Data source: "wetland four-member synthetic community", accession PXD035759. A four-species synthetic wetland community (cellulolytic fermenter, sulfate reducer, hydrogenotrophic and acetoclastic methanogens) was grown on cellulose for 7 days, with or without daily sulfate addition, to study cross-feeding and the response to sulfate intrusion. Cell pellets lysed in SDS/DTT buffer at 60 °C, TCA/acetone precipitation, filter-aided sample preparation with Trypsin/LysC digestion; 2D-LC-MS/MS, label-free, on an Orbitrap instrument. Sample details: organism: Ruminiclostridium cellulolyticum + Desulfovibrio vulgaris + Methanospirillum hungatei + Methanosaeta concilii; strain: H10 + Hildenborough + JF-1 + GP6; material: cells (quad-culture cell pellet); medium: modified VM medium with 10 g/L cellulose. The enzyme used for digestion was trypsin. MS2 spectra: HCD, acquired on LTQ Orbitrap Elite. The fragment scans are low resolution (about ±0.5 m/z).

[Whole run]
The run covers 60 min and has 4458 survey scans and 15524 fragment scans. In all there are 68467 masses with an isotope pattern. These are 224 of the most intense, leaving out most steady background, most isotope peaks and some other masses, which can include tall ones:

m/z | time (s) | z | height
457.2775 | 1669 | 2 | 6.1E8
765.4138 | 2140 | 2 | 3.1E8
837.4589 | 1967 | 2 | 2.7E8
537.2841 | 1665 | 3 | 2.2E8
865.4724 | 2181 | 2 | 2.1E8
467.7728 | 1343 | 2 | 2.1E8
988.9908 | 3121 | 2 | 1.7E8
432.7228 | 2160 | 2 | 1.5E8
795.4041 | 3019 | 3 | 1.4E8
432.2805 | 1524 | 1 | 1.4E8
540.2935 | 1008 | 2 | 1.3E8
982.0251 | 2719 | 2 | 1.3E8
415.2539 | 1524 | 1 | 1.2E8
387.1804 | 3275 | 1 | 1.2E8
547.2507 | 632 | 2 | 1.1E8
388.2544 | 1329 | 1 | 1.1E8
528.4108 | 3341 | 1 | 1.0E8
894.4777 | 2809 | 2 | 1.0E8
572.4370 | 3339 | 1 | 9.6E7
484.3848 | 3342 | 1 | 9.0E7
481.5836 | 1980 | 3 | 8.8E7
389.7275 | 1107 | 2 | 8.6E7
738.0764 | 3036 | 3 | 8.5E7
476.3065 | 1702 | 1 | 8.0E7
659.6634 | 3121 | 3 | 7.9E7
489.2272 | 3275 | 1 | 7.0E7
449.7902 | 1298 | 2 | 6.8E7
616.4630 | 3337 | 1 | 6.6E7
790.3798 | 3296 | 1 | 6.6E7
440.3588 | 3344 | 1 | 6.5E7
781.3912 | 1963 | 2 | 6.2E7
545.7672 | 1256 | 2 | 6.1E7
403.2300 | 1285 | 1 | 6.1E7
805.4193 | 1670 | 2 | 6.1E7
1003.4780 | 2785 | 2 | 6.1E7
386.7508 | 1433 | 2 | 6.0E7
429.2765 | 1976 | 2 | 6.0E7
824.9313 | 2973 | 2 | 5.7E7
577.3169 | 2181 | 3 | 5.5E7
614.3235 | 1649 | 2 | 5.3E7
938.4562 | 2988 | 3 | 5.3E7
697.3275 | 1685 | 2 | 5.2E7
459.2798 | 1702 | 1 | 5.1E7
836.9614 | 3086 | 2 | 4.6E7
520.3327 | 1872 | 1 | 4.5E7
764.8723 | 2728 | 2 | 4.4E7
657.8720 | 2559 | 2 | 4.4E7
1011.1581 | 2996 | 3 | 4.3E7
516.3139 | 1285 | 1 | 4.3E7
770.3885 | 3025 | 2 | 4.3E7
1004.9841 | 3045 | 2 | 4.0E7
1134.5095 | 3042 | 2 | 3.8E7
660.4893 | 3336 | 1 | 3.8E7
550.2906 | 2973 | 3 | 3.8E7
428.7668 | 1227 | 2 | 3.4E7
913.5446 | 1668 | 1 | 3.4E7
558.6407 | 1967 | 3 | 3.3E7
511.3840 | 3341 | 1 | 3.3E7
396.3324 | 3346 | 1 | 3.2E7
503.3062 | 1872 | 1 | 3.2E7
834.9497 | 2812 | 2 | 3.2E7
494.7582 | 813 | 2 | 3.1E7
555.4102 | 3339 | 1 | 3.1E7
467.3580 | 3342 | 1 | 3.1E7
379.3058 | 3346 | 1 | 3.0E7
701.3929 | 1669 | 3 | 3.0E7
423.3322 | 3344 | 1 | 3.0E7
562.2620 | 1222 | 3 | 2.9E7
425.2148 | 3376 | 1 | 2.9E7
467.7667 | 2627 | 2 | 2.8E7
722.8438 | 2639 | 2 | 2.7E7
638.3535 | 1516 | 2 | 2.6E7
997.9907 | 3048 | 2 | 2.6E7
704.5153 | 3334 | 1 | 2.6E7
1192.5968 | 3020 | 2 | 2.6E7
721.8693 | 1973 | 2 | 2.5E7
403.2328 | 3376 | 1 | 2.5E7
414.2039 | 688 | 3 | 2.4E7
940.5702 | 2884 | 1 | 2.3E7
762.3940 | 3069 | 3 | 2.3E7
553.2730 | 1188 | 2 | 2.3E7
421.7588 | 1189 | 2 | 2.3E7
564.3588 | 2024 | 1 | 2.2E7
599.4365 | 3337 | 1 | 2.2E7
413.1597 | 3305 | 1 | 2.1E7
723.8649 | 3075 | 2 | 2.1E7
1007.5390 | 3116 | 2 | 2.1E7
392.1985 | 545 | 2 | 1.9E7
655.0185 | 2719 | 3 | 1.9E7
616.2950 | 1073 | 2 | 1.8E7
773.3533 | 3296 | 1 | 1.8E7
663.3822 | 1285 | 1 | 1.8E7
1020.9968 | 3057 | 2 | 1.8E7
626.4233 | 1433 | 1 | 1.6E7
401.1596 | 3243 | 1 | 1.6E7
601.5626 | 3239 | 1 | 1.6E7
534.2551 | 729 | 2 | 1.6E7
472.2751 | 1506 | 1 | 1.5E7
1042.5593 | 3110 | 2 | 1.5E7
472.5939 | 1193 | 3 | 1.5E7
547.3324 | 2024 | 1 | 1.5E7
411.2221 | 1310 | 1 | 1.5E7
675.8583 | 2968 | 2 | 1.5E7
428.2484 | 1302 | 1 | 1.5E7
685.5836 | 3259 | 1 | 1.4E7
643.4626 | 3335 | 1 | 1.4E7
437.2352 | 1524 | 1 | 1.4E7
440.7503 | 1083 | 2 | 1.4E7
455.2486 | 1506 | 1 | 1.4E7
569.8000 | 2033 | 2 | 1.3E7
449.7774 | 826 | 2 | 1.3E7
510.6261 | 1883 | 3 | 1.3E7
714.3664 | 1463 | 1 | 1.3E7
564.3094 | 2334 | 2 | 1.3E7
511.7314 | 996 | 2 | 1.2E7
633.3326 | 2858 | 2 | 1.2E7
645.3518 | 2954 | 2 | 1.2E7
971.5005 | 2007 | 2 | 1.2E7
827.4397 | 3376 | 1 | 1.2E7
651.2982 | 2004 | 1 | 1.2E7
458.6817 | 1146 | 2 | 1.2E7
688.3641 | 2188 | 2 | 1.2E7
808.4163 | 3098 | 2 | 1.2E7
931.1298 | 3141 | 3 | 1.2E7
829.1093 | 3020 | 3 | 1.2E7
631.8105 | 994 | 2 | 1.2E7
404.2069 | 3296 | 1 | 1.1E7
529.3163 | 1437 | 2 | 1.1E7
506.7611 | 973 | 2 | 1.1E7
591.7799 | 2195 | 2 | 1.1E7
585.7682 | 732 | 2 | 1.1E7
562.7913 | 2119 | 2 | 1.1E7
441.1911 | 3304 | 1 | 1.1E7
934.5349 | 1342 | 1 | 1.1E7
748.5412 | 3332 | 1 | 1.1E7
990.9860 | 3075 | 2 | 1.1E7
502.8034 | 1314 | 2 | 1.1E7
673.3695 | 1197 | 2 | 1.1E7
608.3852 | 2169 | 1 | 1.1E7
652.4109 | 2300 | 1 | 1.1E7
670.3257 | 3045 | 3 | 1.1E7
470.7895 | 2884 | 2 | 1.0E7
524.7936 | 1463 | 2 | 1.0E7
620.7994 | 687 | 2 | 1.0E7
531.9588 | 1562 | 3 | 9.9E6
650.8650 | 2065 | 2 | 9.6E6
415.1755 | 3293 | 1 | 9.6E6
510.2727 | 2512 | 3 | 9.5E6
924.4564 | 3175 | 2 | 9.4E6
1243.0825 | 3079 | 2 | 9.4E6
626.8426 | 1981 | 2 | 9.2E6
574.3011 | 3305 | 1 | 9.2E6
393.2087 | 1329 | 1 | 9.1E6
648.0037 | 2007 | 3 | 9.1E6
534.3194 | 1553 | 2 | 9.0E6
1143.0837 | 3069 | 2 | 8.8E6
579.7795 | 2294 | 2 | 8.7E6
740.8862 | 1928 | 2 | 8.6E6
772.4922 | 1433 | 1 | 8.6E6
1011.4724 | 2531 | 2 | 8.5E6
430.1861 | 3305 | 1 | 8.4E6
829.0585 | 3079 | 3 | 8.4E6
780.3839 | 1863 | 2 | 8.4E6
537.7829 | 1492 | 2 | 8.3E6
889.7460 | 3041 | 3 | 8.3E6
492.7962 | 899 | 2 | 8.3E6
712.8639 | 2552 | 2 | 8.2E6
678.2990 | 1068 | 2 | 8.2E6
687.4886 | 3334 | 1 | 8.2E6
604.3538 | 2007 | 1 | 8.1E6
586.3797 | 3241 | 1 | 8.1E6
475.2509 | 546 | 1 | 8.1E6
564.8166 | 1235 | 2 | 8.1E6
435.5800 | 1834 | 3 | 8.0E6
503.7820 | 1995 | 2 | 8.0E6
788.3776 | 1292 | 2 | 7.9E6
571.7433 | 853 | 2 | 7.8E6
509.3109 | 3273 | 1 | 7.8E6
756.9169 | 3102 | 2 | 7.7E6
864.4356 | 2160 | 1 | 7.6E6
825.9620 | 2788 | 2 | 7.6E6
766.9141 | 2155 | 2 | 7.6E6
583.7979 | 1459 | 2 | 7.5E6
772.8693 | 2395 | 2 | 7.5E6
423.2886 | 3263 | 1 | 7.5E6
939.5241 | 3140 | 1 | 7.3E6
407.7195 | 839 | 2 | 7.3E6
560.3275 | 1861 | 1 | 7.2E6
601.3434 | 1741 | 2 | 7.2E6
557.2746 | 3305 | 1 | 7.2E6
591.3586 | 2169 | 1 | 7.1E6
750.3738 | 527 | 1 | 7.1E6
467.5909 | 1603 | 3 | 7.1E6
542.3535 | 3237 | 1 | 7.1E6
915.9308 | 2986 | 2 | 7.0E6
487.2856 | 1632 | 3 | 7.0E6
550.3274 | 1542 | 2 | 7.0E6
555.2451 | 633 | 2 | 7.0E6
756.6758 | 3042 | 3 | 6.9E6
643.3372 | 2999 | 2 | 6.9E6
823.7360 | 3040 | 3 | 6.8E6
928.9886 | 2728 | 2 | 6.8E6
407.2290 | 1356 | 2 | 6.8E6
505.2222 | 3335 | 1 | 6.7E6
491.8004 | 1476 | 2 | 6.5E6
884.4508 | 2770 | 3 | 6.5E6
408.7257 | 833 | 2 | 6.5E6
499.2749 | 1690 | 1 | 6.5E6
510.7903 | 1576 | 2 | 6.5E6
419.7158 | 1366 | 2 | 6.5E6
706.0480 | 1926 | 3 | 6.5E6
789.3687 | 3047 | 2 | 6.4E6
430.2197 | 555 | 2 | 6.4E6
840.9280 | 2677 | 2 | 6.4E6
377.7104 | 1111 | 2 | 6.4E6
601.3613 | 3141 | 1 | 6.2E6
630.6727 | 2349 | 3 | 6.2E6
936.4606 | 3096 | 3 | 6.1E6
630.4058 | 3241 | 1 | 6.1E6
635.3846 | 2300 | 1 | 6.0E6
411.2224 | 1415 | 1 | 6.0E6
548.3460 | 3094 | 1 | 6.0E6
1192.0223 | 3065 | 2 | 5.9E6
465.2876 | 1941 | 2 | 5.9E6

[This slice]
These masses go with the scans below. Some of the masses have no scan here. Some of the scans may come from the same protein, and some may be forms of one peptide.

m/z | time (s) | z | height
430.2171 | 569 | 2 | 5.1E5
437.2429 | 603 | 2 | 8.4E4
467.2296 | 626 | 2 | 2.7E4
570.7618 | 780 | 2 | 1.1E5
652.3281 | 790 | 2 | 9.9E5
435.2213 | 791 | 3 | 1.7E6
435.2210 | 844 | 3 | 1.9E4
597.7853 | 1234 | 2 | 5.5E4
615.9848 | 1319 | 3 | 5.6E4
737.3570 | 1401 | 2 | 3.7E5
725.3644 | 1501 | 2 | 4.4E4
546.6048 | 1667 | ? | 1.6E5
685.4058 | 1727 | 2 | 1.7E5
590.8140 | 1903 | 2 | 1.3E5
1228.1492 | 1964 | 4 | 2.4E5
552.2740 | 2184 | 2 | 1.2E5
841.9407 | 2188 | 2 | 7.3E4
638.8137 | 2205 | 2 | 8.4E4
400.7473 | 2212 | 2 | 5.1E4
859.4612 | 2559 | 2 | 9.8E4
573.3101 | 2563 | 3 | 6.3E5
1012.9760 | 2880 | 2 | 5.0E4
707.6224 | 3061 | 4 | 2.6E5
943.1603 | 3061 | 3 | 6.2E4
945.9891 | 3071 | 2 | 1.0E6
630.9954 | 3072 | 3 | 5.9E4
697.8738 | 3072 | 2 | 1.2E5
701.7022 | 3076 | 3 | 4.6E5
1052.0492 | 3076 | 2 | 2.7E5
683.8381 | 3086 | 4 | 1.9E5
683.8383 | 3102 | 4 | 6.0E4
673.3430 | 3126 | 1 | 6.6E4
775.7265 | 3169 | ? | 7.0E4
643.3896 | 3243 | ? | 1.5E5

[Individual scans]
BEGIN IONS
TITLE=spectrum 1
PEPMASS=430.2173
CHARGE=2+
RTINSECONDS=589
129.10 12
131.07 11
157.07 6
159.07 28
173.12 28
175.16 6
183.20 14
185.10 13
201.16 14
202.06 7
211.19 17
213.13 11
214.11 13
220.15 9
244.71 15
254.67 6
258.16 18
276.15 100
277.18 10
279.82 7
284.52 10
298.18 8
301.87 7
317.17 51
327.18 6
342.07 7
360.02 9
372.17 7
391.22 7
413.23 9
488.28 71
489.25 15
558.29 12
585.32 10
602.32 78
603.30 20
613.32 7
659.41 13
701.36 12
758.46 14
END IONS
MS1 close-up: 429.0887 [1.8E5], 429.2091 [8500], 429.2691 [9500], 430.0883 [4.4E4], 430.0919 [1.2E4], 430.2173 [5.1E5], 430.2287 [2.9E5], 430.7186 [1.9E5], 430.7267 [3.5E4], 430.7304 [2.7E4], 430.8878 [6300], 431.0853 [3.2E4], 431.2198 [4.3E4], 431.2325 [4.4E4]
Fragment ions:
175.16  y1+
276.15  y2+
391.22  y3+
488.28  y4+
244.71  y4++
602.32  y5+
301.87  y5++
701.36  y6+
758.46  y7+
159.07  b2+
258.16  b3+
372.17  b4+
157.07  y1-H2O+
585.32  y5-NH3+
131.07  a2+
489.25  y4+ isotope
603.30  y5+ isotope
Candidate: TGVNPDTR (99%)
Source protein: Small ribosomal subunit protein uS13 (rpsM, B8I805)

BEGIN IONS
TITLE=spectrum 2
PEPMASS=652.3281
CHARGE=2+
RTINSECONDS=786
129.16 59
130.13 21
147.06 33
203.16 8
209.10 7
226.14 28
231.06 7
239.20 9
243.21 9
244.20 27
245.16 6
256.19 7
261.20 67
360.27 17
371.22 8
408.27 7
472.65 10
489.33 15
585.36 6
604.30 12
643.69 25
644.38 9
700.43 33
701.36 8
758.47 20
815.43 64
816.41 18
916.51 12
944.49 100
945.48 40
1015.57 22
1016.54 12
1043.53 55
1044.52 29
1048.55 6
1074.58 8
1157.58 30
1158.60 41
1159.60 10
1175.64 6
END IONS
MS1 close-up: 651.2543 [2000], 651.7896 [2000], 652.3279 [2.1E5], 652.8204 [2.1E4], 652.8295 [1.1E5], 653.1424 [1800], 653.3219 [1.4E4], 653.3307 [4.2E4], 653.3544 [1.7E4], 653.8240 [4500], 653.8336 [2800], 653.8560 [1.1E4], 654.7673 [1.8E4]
Fragment ions:
147.06  y1+
261.20  y2+
360.27  y3+
489.33  y4+
604.30  y5+
1048.55  y9+
256.19  b2+
371.22  b3+
585.36  b5+
700.43  b6+
815.43  b7+
408.27  b7++
944.49  b8+
1043.53  b9+
1157.58  b10+
129.16  y1-H2O+
243.21  y2-H2O+
244.20  y2-NH3+
239.20  b2-NH3+
1015.57  a9+
916.51  y8-NH3+ or a8+
643.69  parent-H2O++
816.41  b7+ isotope
945.48  b8+ isotope
1044.52  b9+ isotope
Candidate: VRDLTDDEVNK (99%)
Source protein: Small ribosomal subunit protein uS13 (rpsM, B8I805)

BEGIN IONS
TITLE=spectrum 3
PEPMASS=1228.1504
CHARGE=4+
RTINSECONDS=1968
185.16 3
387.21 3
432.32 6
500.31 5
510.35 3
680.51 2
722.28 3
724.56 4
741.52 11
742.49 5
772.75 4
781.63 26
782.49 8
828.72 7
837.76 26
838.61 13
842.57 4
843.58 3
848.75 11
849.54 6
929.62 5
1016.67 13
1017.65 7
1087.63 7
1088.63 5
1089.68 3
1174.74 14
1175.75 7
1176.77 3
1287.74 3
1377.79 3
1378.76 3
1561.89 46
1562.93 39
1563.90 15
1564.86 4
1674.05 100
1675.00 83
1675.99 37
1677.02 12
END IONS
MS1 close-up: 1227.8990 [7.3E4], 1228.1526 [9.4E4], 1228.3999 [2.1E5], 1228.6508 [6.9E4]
Fragment ions: -
Candidate: no confident match

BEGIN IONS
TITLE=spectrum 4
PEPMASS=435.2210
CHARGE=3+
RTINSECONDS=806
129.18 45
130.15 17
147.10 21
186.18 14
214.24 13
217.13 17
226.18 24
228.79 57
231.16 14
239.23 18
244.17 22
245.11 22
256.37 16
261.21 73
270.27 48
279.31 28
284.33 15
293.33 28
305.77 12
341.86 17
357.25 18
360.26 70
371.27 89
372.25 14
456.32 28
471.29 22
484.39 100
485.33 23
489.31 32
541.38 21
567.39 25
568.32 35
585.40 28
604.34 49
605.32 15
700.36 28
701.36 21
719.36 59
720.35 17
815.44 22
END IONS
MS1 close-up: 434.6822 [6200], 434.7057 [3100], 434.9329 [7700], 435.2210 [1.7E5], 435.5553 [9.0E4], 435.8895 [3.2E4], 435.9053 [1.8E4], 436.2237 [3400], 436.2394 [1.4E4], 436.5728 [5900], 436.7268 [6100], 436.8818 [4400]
The same neutral mass as scan 2, at another charge and at about the same time. Shared peaks include that scan's b5+, b6+, b7+, y1+, y2+, y3+, y4+ and y5+.
Fragment ions:
147.10  y1+
261.21  y2+
360.26  y3+
489.31  y4+
604.34  y5+
719.36  y6+
256.37  b2+
371.27  b3+
186.18  b3++
484.39  b4+
585.40  b5+
293.33  b5++
700.36  b6+
815.44  b7+
244.17  y2-NH3+
471.29  y4-H2O+
239.23  b2-NH3+
567.39  b5-H2O+
284.33  b5-H2O++
341.86  b6-H2O++
456.32  a4+
372.25  b3+ isotope
485.33  b4+ isotope
605.32  y5+ isotope
720.35  y6+ isotope
Candidate: VRDLTDDEVNK (99%)
Source protein: Small ribosomal subunit protein uS13 (rpsM, B8I805)

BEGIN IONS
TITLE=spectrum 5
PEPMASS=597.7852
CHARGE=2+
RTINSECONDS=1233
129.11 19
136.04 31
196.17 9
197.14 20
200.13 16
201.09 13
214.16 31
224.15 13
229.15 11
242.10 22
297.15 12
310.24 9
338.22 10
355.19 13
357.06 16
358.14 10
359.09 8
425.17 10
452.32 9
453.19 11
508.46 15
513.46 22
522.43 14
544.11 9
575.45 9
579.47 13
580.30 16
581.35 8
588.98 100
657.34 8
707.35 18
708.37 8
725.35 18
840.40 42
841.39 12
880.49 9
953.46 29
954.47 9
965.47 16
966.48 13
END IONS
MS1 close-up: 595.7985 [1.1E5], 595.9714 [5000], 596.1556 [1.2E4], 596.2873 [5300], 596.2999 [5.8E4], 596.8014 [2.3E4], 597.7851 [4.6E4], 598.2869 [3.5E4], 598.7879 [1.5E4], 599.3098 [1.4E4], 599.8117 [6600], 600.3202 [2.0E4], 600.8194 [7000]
Fragment ions:
297.15  y2+
425.17  y3+
725.35  y6+
840.40  y7+
953.46  y8+
242.10  b2+
355.19  b3+
707.35  y6-H2O+
224.15  b2-H2O+
338.22  b3-NH3+
452.32  b4-H2O+
453.19  b4-NH3+
880.49  b8-H2O+
214.16  a2+
588.98  parent-H2O++
136.04  Y immonium
841.39  y7+ isotope
954.47  y8+ isotope
Candidate: QLIDEGNKYD (99%)
Source protein: Oxidoreductase FAD/NAD(P)-binding domain protein (Ccel_2546, B8I6A9)

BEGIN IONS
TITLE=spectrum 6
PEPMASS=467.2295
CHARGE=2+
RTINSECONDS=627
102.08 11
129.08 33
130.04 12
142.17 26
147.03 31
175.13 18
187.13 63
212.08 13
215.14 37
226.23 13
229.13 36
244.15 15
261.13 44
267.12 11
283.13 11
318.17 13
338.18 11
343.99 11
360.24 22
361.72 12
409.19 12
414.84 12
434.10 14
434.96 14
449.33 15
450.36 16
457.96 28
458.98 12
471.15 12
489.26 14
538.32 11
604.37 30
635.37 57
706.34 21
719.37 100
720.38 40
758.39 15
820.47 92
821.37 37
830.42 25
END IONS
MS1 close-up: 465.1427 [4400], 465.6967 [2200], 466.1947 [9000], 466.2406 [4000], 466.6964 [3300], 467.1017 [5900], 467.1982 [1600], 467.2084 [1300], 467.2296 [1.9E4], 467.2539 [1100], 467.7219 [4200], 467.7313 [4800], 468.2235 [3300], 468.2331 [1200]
Compared with scan 4, the neutral mass is about 370.20 Da lighter. Shared peaks include scan 4's y1+, y2+, y3+, y4+, y5+ and y6+. Shifted by that mass: that scan's b5+ to 215.14 (b2+ here).
Fragment ions:
147.03  y1+
261.13  y2+
360.24  y3+
489.26  y4+
604.37  y5+
719.37  y6+
820.47  y7+
215.14  b2+
129.08  y1-H2O+
244.15  y2-NH3+
187.13  a2+
720.38  y6+ isotope
821.37  y7+ isotope
Candidate: LTDDEVNK (99%)
Source protein: Small ribosomal subunit protein uS13 (rpsM, B8I805)

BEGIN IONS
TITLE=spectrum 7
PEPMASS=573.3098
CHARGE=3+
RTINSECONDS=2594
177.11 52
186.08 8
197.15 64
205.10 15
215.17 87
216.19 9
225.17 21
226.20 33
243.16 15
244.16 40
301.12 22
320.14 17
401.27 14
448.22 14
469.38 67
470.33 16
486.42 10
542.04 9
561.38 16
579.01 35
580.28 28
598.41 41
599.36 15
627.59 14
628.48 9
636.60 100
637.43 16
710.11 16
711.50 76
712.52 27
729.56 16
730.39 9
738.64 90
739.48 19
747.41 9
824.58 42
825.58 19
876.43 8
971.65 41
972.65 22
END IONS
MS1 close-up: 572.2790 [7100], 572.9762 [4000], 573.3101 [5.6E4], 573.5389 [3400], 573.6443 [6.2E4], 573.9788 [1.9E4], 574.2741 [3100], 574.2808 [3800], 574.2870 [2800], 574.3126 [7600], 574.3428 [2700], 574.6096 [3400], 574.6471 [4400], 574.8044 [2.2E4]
Fragment ions:
244.16  y2+
469.38  y4+
598.41  y5+
711.50  y6+
824.58  y7+
971.65  y8+
486.42  y8++
579.01  y10++
636.60  y11++
710.11  y12++
738.64  y13++
243.16  b2+
747.41  b7+
226.20  y2-H2O+
627.59  y11-H2O++
225.17  b2-H2O+
876.43  b8-H2O+
215.17  a2+
470.33  y4+ isotope
599.36  y5+ isotope
712.52  y6+ isotope
825.58  y7+ isotope
972.65  y8+ isotope
Candidate: EIGFDGQFLIEPKPK (99%)
Source protein: Xylose isomerase (xylA, B8I1T2)

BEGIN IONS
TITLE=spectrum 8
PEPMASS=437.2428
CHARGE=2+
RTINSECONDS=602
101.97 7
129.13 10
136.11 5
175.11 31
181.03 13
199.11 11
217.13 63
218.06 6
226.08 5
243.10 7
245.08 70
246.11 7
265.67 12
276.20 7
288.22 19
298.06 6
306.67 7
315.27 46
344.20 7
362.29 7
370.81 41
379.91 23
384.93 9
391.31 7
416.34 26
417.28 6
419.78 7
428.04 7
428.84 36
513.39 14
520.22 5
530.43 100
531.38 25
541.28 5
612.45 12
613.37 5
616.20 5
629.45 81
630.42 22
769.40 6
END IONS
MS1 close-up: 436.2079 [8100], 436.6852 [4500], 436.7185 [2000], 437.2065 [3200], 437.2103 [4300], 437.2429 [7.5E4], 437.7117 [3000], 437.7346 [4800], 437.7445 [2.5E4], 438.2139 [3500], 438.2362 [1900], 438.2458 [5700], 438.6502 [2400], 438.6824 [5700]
Fragment ions:
175.11  y1+
288.22  y2+
416.34  y3+
530.43  y4+
265.67  y4++
629.45  y5+
315.27  y5++
379.91  y6++
245.08  b2+
344.20  b3+
513.39  y4-NH3+
612.45  y5-NH3+
370.81  y6-H2O++
217.13  a2+
417.28  y3+ isotope
531.38  y4+ isotope
613.37  y5-NH3+ isotope
630.42  y5+ isotope
Candidate: DEVNKIR (99%)
Source protein: Small ribosomal subunit protein uS13 (rpsM, B8I805)

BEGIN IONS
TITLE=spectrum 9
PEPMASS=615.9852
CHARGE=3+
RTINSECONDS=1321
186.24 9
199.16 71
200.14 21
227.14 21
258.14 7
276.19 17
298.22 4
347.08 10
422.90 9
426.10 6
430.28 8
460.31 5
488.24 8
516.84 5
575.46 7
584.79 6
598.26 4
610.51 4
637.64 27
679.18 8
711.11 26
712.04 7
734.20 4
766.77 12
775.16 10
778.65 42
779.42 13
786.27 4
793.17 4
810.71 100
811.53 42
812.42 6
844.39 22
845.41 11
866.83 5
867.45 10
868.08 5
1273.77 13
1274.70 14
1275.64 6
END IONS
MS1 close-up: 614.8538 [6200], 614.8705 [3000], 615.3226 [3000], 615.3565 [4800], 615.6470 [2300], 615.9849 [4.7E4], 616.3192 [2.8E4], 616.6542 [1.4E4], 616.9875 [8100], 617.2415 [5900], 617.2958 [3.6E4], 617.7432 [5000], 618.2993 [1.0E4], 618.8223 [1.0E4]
Fragment ions:
276.19  y2+
488.24  y4+
575.46  y5+
844.39  y8+
422.90  y8++
1273.77  y12+
637.64  y12++
711.11  y13++
775.16  y14++
810.71  y15++
866.83  y16++
227.14  b2+
298.22  b3+
258.14  y2-H2O+
199.16  a2+
845.41  y8+ isotope
Candidate: LIAQM[Oxidation]PFGKPTASPDEK (99%)
Source protein: Nitroreductase (Ccel_2494, B8I657)

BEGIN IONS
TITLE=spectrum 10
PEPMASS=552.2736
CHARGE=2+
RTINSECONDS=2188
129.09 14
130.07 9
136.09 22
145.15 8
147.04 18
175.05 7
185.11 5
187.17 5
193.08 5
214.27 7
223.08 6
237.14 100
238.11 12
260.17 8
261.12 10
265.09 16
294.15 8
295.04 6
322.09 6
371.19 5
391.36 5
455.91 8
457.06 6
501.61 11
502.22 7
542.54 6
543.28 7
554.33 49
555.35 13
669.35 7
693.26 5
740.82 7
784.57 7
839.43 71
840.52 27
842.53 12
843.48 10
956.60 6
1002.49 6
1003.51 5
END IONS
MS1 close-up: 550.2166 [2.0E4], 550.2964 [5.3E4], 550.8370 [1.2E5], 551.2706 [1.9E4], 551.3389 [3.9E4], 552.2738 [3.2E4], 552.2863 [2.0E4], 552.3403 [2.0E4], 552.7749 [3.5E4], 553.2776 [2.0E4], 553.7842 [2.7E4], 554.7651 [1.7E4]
Fragment ions:
147.04  y1+
554.33  y4+
669.35  y5+
839.43  y7+
1002.49  y8+
501.61  y8++
265.09  b2+
322.09  b3+
129.09  y1-H2O+
237.14  a2+
543.28  parent-H2O++
136.09  Y immonium
555.35  y4+ isotope
840.52  y7+ isotope
1003.51  y8+ isotope
Candidate: TYGLDPYFK (99%)
Source protein: Xylose isomerase (xylA, B8I1T2)

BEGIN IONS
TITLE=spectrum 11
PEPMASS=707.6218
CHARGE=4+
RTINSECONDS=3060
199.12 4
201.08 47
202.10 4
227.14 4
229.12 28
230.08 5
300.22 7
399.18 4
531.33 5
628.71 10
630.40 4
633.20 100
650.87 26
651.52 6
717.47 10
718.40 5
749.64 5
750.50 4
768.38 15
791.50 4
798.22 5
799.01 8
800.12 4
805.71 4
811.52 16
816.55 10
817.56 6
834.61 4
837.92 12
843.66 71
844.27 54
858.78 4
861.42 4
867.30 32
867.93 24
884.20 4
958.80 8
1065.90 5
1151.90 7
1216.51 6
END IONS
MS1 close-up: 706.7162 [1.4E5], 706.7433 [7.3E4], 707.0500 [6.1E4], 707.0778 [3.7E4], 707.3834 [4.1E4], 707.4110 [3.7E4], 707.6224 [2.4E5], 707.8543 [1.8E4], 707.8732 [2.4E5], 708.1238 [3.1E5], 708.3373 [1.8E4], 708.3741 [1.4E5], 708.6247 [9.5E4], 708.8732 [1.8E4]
Fragment ions:
531.33  y4+
630.40  y5+
717.47  y6+
816.55  y7+
858.78  y15++
958.80  y17++
1065.90  y19++
1151.90  y21++
768.38  y21+++
811.52  y22+++
843.66  y23+++
867.30  y24+++
229.12  b2+
300.22  b3+
799.01  y14-H2O++
201.08  a2+
837.92  y23-NH3+++ or y23-H2O+++
718.40  y6+ isotope
817.56  y7+ isotope
Candidate: DIAPEGDTLAETNKNLDTIVSVIKDR (99%)
Source protein: Xylose isomerase (xylA, B8I1T2)

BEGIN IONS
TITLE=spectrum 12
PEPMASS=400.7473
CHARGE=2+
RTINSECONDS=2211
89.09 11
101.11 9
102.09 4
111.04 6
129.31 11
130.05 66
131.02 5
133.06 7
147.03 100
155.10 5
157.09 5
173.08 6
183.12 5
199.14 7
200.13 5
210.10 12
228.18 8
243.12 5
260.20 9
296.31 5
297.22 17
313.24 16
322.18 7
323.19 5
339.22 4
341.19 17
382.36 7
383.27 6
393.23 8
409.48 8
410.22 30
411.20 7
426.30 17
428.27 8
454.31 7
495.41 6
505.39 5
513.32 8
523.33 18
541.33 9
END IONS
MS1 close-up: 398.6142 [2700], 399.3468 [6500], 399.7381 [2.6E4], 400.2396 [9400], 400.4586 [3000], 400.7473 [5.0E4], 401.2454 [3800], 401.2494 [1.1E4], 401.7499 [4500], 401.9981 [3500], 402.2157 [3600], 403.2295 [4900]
Fragment ions: -
Candidate: none found

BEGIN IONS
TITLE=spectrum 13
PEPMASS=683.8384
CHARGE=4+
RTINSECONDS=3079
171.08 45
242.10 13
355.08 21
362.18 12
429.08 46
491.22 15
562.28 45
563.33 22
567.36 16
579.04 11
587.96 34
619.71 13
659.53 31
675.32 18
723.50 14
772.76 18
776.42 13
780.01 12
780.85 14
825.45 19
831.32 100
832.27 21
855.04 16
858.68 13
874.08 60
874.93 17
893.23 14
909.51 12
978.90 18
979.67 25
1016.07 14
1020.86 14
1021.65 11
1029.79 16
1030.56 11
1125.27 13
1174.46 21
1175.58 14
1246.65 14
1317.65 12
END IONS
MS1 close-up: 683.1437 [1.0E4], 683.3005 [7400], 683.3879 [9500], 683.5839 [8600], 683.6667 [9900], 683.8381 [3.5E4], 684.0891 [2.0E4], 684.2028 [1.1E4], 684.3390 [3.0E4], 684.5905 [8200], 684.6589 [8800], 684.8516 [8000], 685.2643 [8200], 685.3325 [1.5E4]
Fragment ions:
362.18  y3+
491.22  y4+
562.28  y5+
675.32  y6+
776.42  y7+
1174.46  y11+
587.96  y11++
831.32  y22+++
855.04  y23+++
874.08  y24+++
171.08  b2+
242.10  b3+
780.01  b14++
893.23  b16++
978.90  b18++
1029.79  b19++
563.33  y5+ isotope
1175.58  y11+ isotope
Candidate: LGAPFFAFHDRDIAPEGDTLAETNK (90%)
Source protein: Xylose isomerase (xylA, B8I1T2)

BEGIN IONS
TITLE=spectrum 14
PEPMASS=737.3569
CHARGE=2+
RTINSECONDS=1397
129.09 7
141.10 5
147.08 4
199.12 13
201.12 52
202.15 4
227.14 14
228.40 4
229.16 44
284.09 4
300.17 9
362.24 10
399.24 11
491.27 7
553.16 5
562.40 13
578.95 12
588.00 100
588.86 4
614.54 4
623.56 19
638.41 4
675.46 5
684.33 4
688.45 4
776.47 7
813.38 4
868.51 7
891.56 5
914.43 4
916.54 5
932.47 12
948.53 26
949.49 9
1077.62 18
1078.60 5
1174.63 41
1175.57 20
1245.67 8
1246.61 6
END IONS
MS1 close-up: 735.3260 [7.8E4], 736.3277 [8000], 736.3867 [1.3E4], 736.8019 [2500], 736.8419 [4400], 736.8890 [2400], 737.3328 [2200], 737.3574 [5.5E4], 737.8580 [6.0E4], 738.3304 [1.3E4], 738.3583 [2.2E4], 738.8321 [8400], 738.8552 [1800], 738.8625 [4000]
Compared with scan 13, this peptide measures about 1258.63 Da lighter. Recurring here: that scan's y3+, y4+, y5+, y6+, y7+, y11+ and y11++.
Fragment ions:
147.08  y1+
362.24  y3+
491.27  y4+
562.40  y5+
675.46  y6+
776.47  y7+
891.56  y8+
948.53  y9+
1077.62  y10+
1174.63  y11+
588.00  y11++
1245.67  y12+
623.56  y12++
229.16  b2+
300.17  b3+
129.09  y1-H2O+
578.95  y11-H2O++
614.54  y12-H2O++
201.12  a2+
949.49  y9+ isotope
1078.60  y10+ isotope
1175.57  y11+ isotope
1246.61  y12+ isotope
Candidate: DIAPEGDTLAETNK (99%)
Source protein: Xylose isomerase (xylA, B8I1T2)

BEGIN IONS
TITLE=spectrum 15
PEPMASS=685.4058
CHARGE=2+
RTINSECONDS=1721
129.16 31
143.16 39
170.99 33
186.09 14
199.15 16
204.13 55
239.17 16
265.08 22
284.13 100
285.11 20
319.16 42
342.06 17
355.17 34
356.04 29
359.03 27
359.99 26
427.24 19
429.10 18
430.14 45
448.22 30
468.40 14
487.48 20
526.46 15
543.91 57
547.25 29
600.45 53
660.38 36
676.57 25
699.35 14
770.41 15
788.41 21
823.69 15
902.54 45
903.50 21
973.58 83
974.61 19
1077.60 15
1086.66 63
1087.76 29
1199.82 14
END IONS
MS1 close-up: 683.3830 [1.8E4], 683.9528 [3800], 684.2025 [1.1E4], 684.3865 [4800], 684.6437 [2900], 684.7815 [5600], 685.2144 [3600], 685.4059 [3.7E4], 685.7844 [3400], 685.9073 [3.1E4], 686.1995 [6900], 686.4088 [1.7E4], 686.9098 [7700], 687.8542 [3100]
Fragment ions:
204.13  y2+
319.16  y3+
448.22  y4+
547.25  y5+
660.38  y6+
788.41  y7+
902.54  y8+
973.58  y9+
487.48  y9++
1086.66  y10+
543.91  y10++
1199.82  y11+
600.45  y11++
170.99  b2+
284.13  b3+
468.40  b5+
823.69  b8+
526.46  b10++
129.16  y1-H2O+
186.09  y2-H2O+
770.41  y7-H2O+
143.16  a2+
676.57  parent-H2O++
903.50  y8+ isotope
974.61  y9+ isotope
1087.76  y10+ isotope
Candidate: GLIIANKIVEDGK (99%)
Source protein: Xylose isomerase (xylA, B8I1T2)

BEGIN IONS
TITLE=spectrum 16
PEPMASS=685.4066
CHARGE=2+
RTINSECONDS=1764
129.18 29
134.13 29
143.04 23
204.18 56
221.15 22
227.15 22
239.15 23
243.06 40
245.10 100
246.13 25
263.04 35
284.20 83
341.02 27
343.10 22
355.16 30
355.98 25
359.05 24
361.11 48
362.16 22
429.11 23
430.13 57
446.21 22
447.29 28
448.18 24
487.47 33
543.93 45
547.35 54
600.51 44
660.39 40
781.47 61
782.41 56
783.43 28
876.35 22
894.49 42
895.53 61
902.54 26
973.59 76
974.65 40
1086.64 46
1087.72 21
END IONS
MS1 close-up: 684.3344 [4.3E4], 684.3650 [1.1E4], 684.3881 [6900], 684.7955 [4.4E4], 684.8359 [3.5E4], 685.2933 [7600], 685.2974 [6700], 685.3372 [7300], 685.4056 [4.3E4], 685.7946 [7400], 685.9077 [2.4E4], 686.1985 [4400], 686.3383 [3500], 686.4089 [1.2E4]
Same precursor as scan 15. The peaks in common include that scan's y5+, y6+, y8+, y9+, y9++, y10+, y10++ and y11++.
Fragment ions:
204.18  y2+
547.35  y5+
660.39  y6+
902.54  y8+
973.59  y9+
487.47  y9++
1086.64  y10+
543.93  y10++
600.51  y11++
284.20  b3+
129.18  y1-H2O+
143.04  a2+
974.65  y9+ isotope
1087.72  y10+ isotope
Candidate: GLIIANKIVEDGK (99%)
Source protein: Xylose isomerase (xylA, B8I1T2)

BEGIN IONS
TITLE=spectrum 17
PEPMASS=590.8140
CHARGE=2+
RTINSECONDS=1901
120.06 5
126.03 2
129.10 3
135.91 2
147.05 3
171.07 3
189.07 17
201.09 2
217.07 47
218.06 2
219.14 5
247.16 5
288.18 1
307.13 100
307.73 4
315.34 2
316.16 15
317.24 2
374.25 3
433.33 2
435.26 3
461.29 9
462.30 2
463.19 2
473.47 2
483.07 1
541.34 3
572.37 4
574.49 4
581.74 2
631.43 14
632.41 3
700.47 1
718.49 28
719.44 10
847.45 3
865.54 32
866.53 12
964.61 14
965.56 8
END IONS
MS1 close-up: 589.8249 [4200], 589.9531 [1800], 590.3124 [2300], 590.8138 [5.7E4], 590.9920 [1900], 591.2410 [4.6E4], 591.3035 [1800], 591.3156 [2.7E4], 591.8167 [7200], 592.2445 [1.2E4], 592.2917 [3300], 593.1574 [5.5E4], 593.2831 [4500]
Fragment ions:
147.05  y1+
374.25  y3+
461.29  y4+
574.49  y5+
631.43  y6+
718.49  y7+
865.54  y8+
433.33  y8++
964.61  y9+
217.07  b2+
316.16  b3+
129.10  y1-H2O+
307.13  y6-H2O++
700.47  y7-H2O+
847.45  y8-H2O+
189.07  a2+
288.18  a3+
435.26  a4+
120.06  F immonium
462.30  y4+ isotope
632.41  y6+ isotope
719.44  y7+ isotope
866.53  y8+ isotope
965.56  y9+ isotope
Candidate: SEVFSGISNIK (99%)
Source protein: Xylose isomerase (xylA, B8I1T2)

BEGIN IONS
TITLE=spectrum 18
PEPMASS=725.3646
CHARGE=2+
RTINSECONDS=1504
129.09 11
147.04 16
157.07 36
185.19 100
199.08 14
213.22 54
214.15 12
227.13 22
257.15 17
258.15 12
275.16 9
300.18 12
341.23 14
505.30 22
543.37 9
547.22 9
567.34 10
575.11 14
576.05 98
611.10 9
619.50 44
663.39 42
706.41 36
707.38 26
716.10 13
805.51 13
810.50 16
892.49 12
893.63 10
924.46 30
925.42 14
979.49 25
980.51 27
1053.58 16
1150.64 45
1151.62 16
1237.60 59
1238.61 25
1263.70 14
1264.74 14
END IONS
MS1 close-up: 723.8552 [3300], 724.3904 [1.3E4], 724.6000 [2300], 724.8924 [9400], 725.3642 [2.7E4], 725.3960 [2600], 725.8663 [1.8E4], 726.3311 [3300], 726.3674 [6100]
Fragment ions:
147.04  y1+
275.16  y2+
505.30  y4+
663.39  y6+
810.50  y7+
924.46  y8+
1053.58  y9+
1150.64  y10+
576.05  y10++
1237.60  y11+
619.50  y11++
213.22  b2+
300.18  b3+
129.09  y1-H2O+
257.15  y2-H2O+
185.19  a2+
925.42  y8+ isotope
1151.62  y10+ isotope
1238.61  y11+ isotope
Candidate: VISPENFSATEQK (99%)
Source protein: Nitroreductase (Ccel_2494, B8I657)

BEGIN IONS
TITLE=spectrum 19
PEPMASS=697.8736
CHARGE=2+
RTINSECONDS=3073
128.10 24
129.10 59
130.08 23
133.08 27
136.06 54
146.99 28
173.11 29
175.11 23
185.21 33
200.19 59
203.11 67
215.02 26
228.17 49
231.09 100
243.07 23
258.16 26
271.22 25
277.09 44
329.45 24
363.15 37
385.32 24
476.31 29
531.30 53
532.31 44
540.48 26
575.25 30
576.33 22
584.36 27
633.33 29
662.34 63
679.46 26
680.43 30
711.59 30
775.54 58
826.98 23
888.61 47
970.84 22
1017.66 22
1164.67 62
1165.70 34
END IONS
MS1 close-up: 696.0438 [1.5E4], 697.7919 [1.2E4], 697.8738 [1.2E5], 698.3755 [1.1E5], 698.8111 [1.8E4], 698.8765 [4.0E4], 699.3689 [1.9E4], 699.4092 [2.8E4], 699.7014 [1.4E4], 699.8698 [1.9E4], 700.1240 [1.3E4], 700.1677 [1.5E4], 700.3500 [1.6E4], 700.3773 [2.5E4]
Fragment ions:
146.99  y1+
363.15  y3+
476.31  y4+
575.25  y5+
662.34  y6+
775.54  y7+
888.61  y8+
1017.66  y9+
1164.67  y10+
231.09  b2+
129.10  y1-H2O+
258.16  y2-H2O+
203.11  a2+
1165.70  y10+ isotope
Candidate: TEFELLSVLSEK (99%)
Source protein: Threonine synthase (Ccel_1450, B8I1X8)

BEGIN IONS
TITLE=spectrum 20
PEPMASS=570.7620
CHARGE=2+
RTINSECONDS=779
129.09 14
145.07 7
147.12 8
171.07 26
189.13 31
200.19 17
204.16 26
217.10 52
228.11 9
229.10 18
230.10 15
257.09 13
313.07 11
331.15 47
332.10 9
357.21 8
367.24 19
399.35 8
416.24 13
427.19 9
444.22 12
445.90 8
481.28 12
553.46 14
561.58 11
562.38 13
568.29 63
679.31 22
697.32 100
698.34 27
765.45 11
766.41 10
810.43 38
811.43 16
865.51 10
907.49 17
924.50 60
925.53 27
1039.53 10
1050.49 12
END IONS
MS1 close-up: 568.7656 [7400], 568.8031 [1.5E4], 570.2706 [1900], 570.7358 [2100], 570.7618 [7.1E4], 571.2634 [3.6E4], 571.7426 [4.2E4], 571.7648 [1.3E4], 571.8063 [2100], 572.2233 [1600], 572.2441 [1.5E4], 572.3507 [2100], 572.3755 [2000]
Fragment ions:
147.12  y1+
204.16  y2+
367.24  y3+
481.28  y4+
568.29  y5+
697.32  y6+
810.43  y7+
924.50  y8+
1039.53  y9+
217.10  b2+
331.15  b3+
444.22  b4+
129.09  y1-H2O+
679.31  y6-H2O+
907.49  y8-NH3+
313.07  b3-H2O+
427.19  b4-NH3+
189.13  a2+
416.24  a4+
561.58  parent-H2O++
698.34  y6+ isotope
811.43  y7+ isotope
925.53  y8+ isotope
Candidate: TDNLESNYGK (99%)
Source protein: Anthranilate synthase component 1 (trpE, B8I0U7)

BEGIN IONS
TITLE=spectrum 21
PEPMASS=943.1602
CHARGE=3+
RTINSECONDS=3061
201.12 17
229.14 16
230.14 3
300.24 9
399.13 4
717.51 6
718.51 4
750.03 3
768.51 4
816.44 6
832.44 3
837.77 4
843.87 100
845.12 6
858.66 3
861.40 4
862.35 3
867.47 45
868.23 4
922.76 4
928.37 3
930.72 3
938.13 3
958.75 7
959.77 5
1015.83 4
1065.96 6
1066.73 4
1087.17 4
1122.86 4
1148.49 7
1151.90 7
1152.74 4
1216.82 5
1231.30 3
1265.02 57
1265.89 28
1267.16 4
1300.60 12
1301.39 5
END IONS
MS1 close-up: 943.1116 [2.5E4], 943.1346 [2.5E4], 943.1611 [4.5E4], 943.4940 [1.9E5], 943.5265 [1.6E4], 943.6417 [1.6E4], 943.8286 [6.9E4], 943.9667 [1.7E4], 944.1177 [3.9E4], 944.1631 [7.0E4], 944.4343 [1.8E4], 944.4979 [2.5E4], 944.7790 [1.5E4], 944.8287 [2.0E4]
Same neutral mass as scan 11, at another charge and at about the same time. Shared peaks include that scan's y6+, y7+, y15++, y17++, y19++, y21++, y23+++ and y24+++.
Fragment ions:
717.51  y6+
816.44  y7+
858.66  y15++
958.75  y17++
1065.96  y19++
1151.90  y21++
1265.02  y23++
843.87  y23+++
1300.60  y24++
867.47  y24+++
229.14  b2+
300.24  b3+
201.12  a2+
718.51  y6+ isotope
Candidate: DIAPEGDTLAETNKNLDTIVSVIKDR (90%)
Source protein: Xylose isomerase (xylA, B8I1T2)

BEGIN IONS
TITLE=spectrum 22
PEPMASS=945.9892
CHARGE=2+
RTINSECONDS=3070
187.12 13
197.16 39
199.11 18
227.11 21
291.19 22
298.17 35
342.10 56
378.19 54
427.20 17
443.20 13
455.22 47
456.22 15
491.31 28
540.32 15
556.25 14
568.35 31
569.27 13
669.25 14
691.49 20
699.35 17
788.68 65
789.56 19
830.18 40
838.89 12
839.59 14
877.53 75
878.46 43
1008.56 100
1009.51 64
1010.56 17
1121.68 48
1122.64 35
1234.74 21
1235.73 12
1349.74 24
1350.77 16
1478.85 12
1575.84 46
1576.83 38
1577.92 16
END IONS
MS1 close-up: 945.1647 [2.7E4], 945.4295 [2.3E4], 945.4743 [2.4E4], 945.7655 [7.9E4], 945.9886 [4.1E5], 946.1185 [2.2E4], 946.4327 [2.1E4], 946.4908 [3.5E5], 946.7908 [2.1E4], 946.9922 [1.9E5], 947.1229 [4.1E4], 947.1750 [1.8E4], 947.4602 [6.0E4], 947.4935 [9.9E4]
Fragment ions:
291.19  y3+
378.19  y4+
491.31  y5+
691.49  y7+
877.53  y9+
1008.56  y10+
1121.68  y11+
1234.74  y12+
1349.74  y13+
1478.85  y14+
1575.84  y15+
788.68  y15++
838.89  y16++
197.16  b2-H2O+
298.17  b3-H2O+
187.12  a2+ or y2-NH3+
878.46  y9+ isotope
1009.51  y10+ isotope
1122.64  y11+ isotope
1235.73  y12+ isotope
1350.77  y13+ isotope
1576.83  y15+ isotope
Candidate: ITTPEDLIMGESLLSSGK (99%)
Source protein: 2-C-methyl-D-erythritol 4-phosphate cytidylyltransferase (ispD, B8I5R1)

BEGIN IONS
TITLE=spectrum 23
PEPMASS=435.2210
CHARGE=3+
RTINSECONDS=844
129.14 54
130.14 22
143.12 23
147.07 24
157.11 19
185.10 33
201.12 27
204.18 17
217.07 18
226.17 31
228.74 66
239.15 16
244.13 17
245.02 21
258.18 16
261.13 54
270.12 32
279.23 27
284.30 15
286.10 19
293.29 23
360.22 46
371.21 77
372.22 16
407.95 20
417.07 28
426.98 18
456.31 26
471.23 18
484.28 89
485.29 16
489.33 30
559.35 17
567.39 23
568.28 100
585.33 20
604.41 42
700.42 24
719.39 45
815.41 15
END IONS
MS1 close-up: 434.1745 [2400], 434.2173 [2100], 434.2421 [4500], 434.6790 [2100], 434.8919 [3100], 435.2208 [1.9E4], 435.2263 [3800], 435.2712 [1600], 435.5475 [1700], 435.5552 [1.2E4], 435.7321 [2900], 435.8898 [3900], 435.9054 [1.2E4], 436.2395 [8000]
The same precursor as scan 4. The peaks in common include that scan's b6+, b7+, y1+, y2+, y3+, y4+, y5+ and y6+.
Fragment ions:
147.07  y1+
261.13  y2+
360.22  y3+
489.33  y4+
604.41  y5+
719.39  y6+
371.21  b3+
484.28  b4+
585.33  b5+
293.29  b5++
700.42  b6+
815.41  b7+
129.14  y1-H2O+
244.13  y2-NH3+
471.23  y4-H2O+
239.15  b2-NH3+
284.30  b5-H2O++
456.31  a4+
372.22  b3+ isotope
485.29  b4+ isotope
Candidate: VRDLTDDEVNK (99%)
Source protein: Small ribosomal subunit protein uS13 (rpsM, B8I805)

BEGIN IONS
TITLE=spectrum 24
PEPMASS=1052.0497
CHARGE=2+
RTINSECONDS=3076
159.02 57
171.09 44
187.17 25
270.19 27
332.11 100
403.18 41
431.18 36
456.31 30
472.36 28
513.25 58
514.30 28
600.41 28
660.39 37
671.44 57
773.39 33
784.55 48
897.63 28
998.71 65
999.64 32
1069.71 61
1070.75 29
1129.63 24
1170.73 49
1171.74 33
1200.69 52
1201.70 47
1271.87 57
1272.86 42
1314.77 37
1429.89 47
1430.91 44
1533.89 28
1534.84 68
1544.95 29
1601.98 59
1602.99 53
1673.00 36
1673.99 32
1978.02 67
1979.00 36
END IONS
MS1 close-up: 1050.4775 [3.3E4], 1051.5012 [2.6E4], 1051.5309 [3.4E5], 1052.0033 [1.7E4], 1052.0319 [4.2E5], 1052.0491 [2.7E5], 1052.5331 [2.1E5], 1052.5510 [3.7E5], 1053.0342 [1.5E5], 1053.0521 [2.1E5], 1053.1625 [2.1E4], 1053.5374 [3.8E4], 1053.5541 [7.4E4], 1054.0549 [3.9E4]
Fragment ions:
472.36  y4+
600.41  y5+
671.44  y6+
784.55  y7+
897.63  y8+
998.71  y9+
1069.71  y10+
1170.73  y11+
1271.87  y12+
1429.89  y14+
1544.95  y15+
773.39  y15++
1601.98  y16+
1673.00  y17+
270.19  y2-H2O+
999.64  y9+ isotope
1070.75  y10+ isotope
1171.74  y11+ isotope
1272.86  y12+ isotope
1430.91  y14+ isotope
1602.99  y16+ isotope
1673.99  y17+ isotope
Candidate: TNDVAGDGTTTATLLAQAIIR selected as M+1 (90%)
Source protein: Chaperonin GroEL (groEL, B8I5W0)

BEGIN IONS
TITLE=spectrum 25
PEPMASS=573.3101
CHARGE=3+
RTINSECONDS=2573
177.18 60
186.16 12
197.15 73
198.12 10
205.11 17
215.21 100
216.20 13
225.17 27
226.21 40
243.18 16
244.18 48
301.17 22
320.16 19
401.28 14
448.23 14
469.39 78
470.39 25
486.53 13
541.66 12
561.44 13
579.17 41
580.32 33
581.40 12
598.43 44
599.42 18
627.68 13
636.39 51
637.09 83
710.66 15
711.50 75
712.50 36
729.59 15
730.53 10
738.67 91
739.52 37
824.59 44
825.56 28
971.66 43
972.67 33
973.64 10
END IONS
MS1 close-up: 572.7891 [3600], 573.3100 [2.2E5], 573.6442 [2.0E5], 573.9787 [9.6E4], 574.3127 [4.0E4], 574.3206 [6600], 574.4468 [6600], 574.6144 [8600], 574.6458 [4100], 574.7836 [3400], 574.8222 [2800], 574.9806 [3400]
The same precursor as scan 7 and at about the same time. Shared peaks include scan 7's y5+, y6+, y7+, y8+, y8++, y10++, y11++ and y13++.
Fragment ions:
244.18  y2+
469.39  y4+
598.43  y5+
711.50  y6+
824.59  y7+
971.66  y8+
486.53  y8++
579.17  y10++
636.39  y11++
738.67  y13++
243.18  b2+
226.21  y2-H2O+
225.17  b2-H2O+
215.21  a2+
729.59  y13-H2O++ or b13-NH3++
470.39  y4+ isotope
599.42  y5+ isotope
712.50  y6+ isotope
825.56  y7+ isotope
972.67  y8+ isotope
Candidate: EIGFDGQFLIEPKPK (99%)
Source protein: Xylose isomerase (xylA, B8I1T2)

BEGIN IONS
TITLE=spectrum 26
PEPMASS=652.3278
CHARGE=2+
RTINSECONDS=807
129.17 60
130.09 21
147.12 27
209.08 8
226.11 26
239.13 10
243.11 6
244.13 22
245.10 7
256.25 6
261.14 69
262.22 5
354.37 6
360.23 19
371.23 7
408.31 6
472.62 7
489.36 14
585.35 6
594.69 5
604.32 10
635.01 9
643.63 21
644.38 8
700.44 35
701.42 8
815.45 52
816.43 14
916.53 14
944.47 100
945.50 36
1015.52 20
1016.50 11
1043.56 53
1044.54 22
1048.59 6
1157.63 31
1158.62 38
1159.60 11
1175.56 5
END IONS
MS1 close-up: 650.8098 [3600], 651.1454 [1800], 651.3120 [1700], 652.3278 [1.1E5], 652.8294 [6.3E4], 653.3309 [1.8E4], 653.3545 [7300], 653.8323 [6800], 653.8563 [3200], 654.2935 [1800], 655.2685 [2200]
Same neutral mass as scan 4, in a different charge state and at about the same time. The peaks in common include scan 4's b5+, b6+, b7+, y1+, y2+, y3+, y4+ and y5+.
Fragment ions:
147.12  y1+
261.14  y2+
360.23  y3+
489.36  y4+
604.32  y5+
1048.59  y9+
256.25  b2+
371.23  b3+
585.35  b5+
700.44  b6+
815.45  b7+
408.31  b7++
944.47  b8+
1043.56  b9+
1157.63  b10+
129.17  y1-H2O+
243.11  y2-H2O+
244.13  y2-NH3+
239.13  b2-NH3+
354.37  b3-NH3+
1015.52  a9+
916.53  y8-NH3+ or a8+
643.63  parent-H2O++
701.42  b6+ isotope
816.43  b7+ isotope
945.50  b8+ isotope
1044.54  b9+ isotope
Candidate: VRDLTDDEVNK (99%)
Source protein: Small ribosomal subunit protein uS13 (rpsM, B8I805)

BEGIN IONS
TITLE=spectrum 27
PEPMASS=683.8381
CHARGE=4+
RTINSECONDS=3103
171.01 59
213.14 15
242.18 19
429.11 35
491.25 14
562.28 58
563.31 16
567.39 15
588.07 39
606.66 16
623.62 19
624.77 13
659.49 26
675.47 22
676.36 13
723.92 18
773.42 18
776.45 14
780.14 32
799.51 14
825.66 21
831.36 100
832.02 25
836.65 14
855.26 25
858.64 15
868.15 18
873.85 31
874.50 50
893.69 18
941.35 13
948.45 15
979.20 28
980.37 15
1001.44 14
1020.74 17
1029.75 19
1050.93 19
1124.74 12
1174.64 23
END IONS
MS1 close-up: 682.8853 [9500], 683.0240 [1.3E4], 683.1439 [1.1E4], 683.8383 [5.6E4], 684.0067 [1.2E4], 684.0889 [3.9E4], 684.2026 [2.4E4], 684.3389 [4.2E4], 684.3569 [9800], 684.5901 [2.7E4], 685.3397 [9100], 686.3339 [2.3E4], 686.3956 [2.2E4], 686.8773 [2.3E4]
The same precursor as scan 13 and at about the same time. The peaks in common include that scan's y4+, y5+, y6+, y7+, y11+, y11++, y22+++ and y24+++.
Fragment ions:
491.25  y4+
562.28  y5+
675.47  y6+
776.45  y7+
948.45  y9+
1174.64  y11+
588.07  y11++
623.62  y12++
941.35  y17++
1050.93  y19++
831.36  y22+++
873.85  y24+++
171.01  b2+
242.18  b3+
780.14  b14++
979.20  b18++
1029.75  b19++
1020.74  b19-H2O++
563.31  y5+ isotope
Candidate: LGAPFFAFHDRDIAPEGDTLAETNK (99%)
Source protein: Xylose isomerase (xylA, B8I1T2)

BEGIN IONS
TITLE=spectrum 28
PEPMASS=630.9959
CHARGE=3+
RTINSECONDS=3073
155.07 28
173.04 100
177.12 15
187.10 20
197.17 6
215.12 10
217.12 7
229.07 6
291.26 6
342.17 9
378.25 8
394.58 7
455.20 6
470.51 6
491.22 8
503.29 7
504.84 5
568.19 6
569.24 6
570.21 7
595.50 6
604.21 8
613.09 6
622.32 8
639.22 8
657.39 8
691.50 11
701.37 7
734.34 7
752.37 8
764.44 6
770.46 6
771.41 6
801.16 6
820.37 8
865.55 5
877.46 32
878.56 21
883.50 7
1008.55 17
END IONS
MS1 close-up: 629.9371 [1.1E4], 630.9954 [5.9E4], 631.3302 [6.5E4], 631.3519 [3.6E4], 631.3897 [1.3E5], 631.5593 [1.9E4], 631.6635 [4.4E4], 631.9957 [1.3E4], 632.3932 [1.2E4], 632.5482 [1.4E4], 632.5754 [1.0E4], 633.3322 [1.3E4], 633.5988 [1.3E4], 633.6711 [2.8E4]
The same neutral mass as scan 22, at another charge and at about the same time. The peaks in common include scan 22's y3+, y4+, y5+, y7+, y9+ and y10+.
Fragment ions:
291.26  y3+
378.25  y4+
491.22  y5+
604.21  y6+
691.50  y7+
820.37  y8+
877.46  y9+
1008.55  y10+
504.84  y10++
215.12  b2+
657.39  b6+
770.46  b7+
883.50  b8+
801.16  b15++
197.17  b2-H2O+
639.22  b6-H2O+
752.37  b7-H2O+
865.55  b8-H2O+
187.10  a2+ or y2-NH3+
878.56  y9+ isotope
Candidate: ITTPEDLIMGESLLSSGK (99%)
Source protein: 2-C-methyl-D-erythritol 4-phosphate cytidylyltransferase (ispD, B8I5R1)

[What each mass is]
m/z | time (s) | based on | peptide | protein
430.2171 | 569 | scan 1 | TGVNPDTR | rpsM
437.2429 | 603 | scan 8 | DEVNKIR | rpsM
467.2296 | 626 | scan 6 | LTDDEVNK | rpsM
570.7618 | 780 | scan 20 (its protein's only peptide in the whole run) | TDNLESNYGK | trpE (rests on one peptide)
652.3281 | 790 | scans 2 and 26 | VRDLTDDEVNK | rpsM
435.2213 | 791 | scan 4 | VRDLTDDEVNK | rpsM
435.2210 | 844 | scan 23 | VRDLTDDEVNK | rpsM
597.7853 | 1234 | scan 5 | QLIDEGNKYD | Oxidoreductase FAD/NAD(P)-binding domain protein (B8I6A9)
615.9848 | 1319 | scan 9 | LIAQM[Oxidation]PFGKPTASPDEK | Nitroreductase (B8I657)
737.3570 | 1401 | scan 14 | DIAPEGDTLAETNK | xylA
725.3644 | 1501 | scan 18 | VISPENFSATEQK | Nitroreductase (B8I657)
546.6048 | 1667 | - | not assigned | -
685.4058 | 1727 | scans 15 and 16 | GLIIANKIVEDGK | xylA
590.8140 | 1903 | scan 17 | SEVFSGISNIK | xylA
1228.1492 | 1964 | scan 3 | not assigned | -
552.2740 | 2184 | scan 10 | TYGLDPYFK | xylA
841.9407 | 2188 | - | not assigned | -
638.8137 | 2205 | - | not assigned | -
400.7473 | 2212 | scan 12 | not assigned | -
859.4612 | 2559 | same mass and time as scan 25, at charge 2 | EIGFDGQFLIEPKPK | xylA
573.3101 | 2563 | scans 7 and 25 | EIGFDGQFLIEPKPK | xylA
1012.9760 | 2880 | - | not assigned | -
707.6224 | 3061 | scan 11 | DIAPEGDTLAETNKNLDTIVSVIKDR | xylA
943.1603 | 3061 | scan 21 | DIAPEGDTLAETNKNLDTIVSVIKDR | xylA
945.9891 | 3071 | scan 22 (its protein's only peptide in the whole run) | ITTPEDLIMGESLLSSGK | ispD (rests on one peptide)
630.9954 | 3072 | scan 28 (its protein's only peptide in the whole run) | ITTPEDLIMGESLLSSGK | ispD (rests on one peptide)
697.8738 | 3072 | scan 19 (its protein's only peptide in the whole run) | TEFELLSVLSEK | Threonine synthase (B8I1X8) (rests on one peptide)
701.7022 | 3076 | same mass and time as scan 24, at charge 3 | TNDVAGDGTTTATLLAQAIIR selected as M+1 | groEL
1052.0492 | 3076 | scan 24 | TNDVAGDGTTTATLLAQAIIR selected as M+1 | groEL
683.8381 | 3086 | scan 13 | LGAPFFAFHDRDIAPEGDTLAETNK | xylA
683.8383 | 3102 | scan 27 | LGAPFFAFHDRDIAPEGDTLAETNK | xylA
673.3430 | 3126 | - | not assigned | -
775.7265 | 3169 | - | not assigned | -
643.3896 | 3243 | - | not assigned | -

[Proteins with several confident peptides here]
- Scans 1, 2, 4, 6, 8, 23 and 26: 4 peptides of Small ribosomal subunit protein uS13 (rpsM, B8I805). These scans cover residues 37-57 of its 122 residues.
- Scans 7, 10, 11, 13, 14, 15, 16, 17, 21, 25 and 27: 7 peptides of Xylose isomerase (xylA, B8I1T2). These scans cover residues 2-12, 93-129, 222-236, 256-264 and 366-378 of its 439 residues.
- Scans 9 and 18: 2 peptides of Nitroreductase (Ccel_2494, B8I657). These scans cover residues 73-85 and 170-186 of its 199 residues.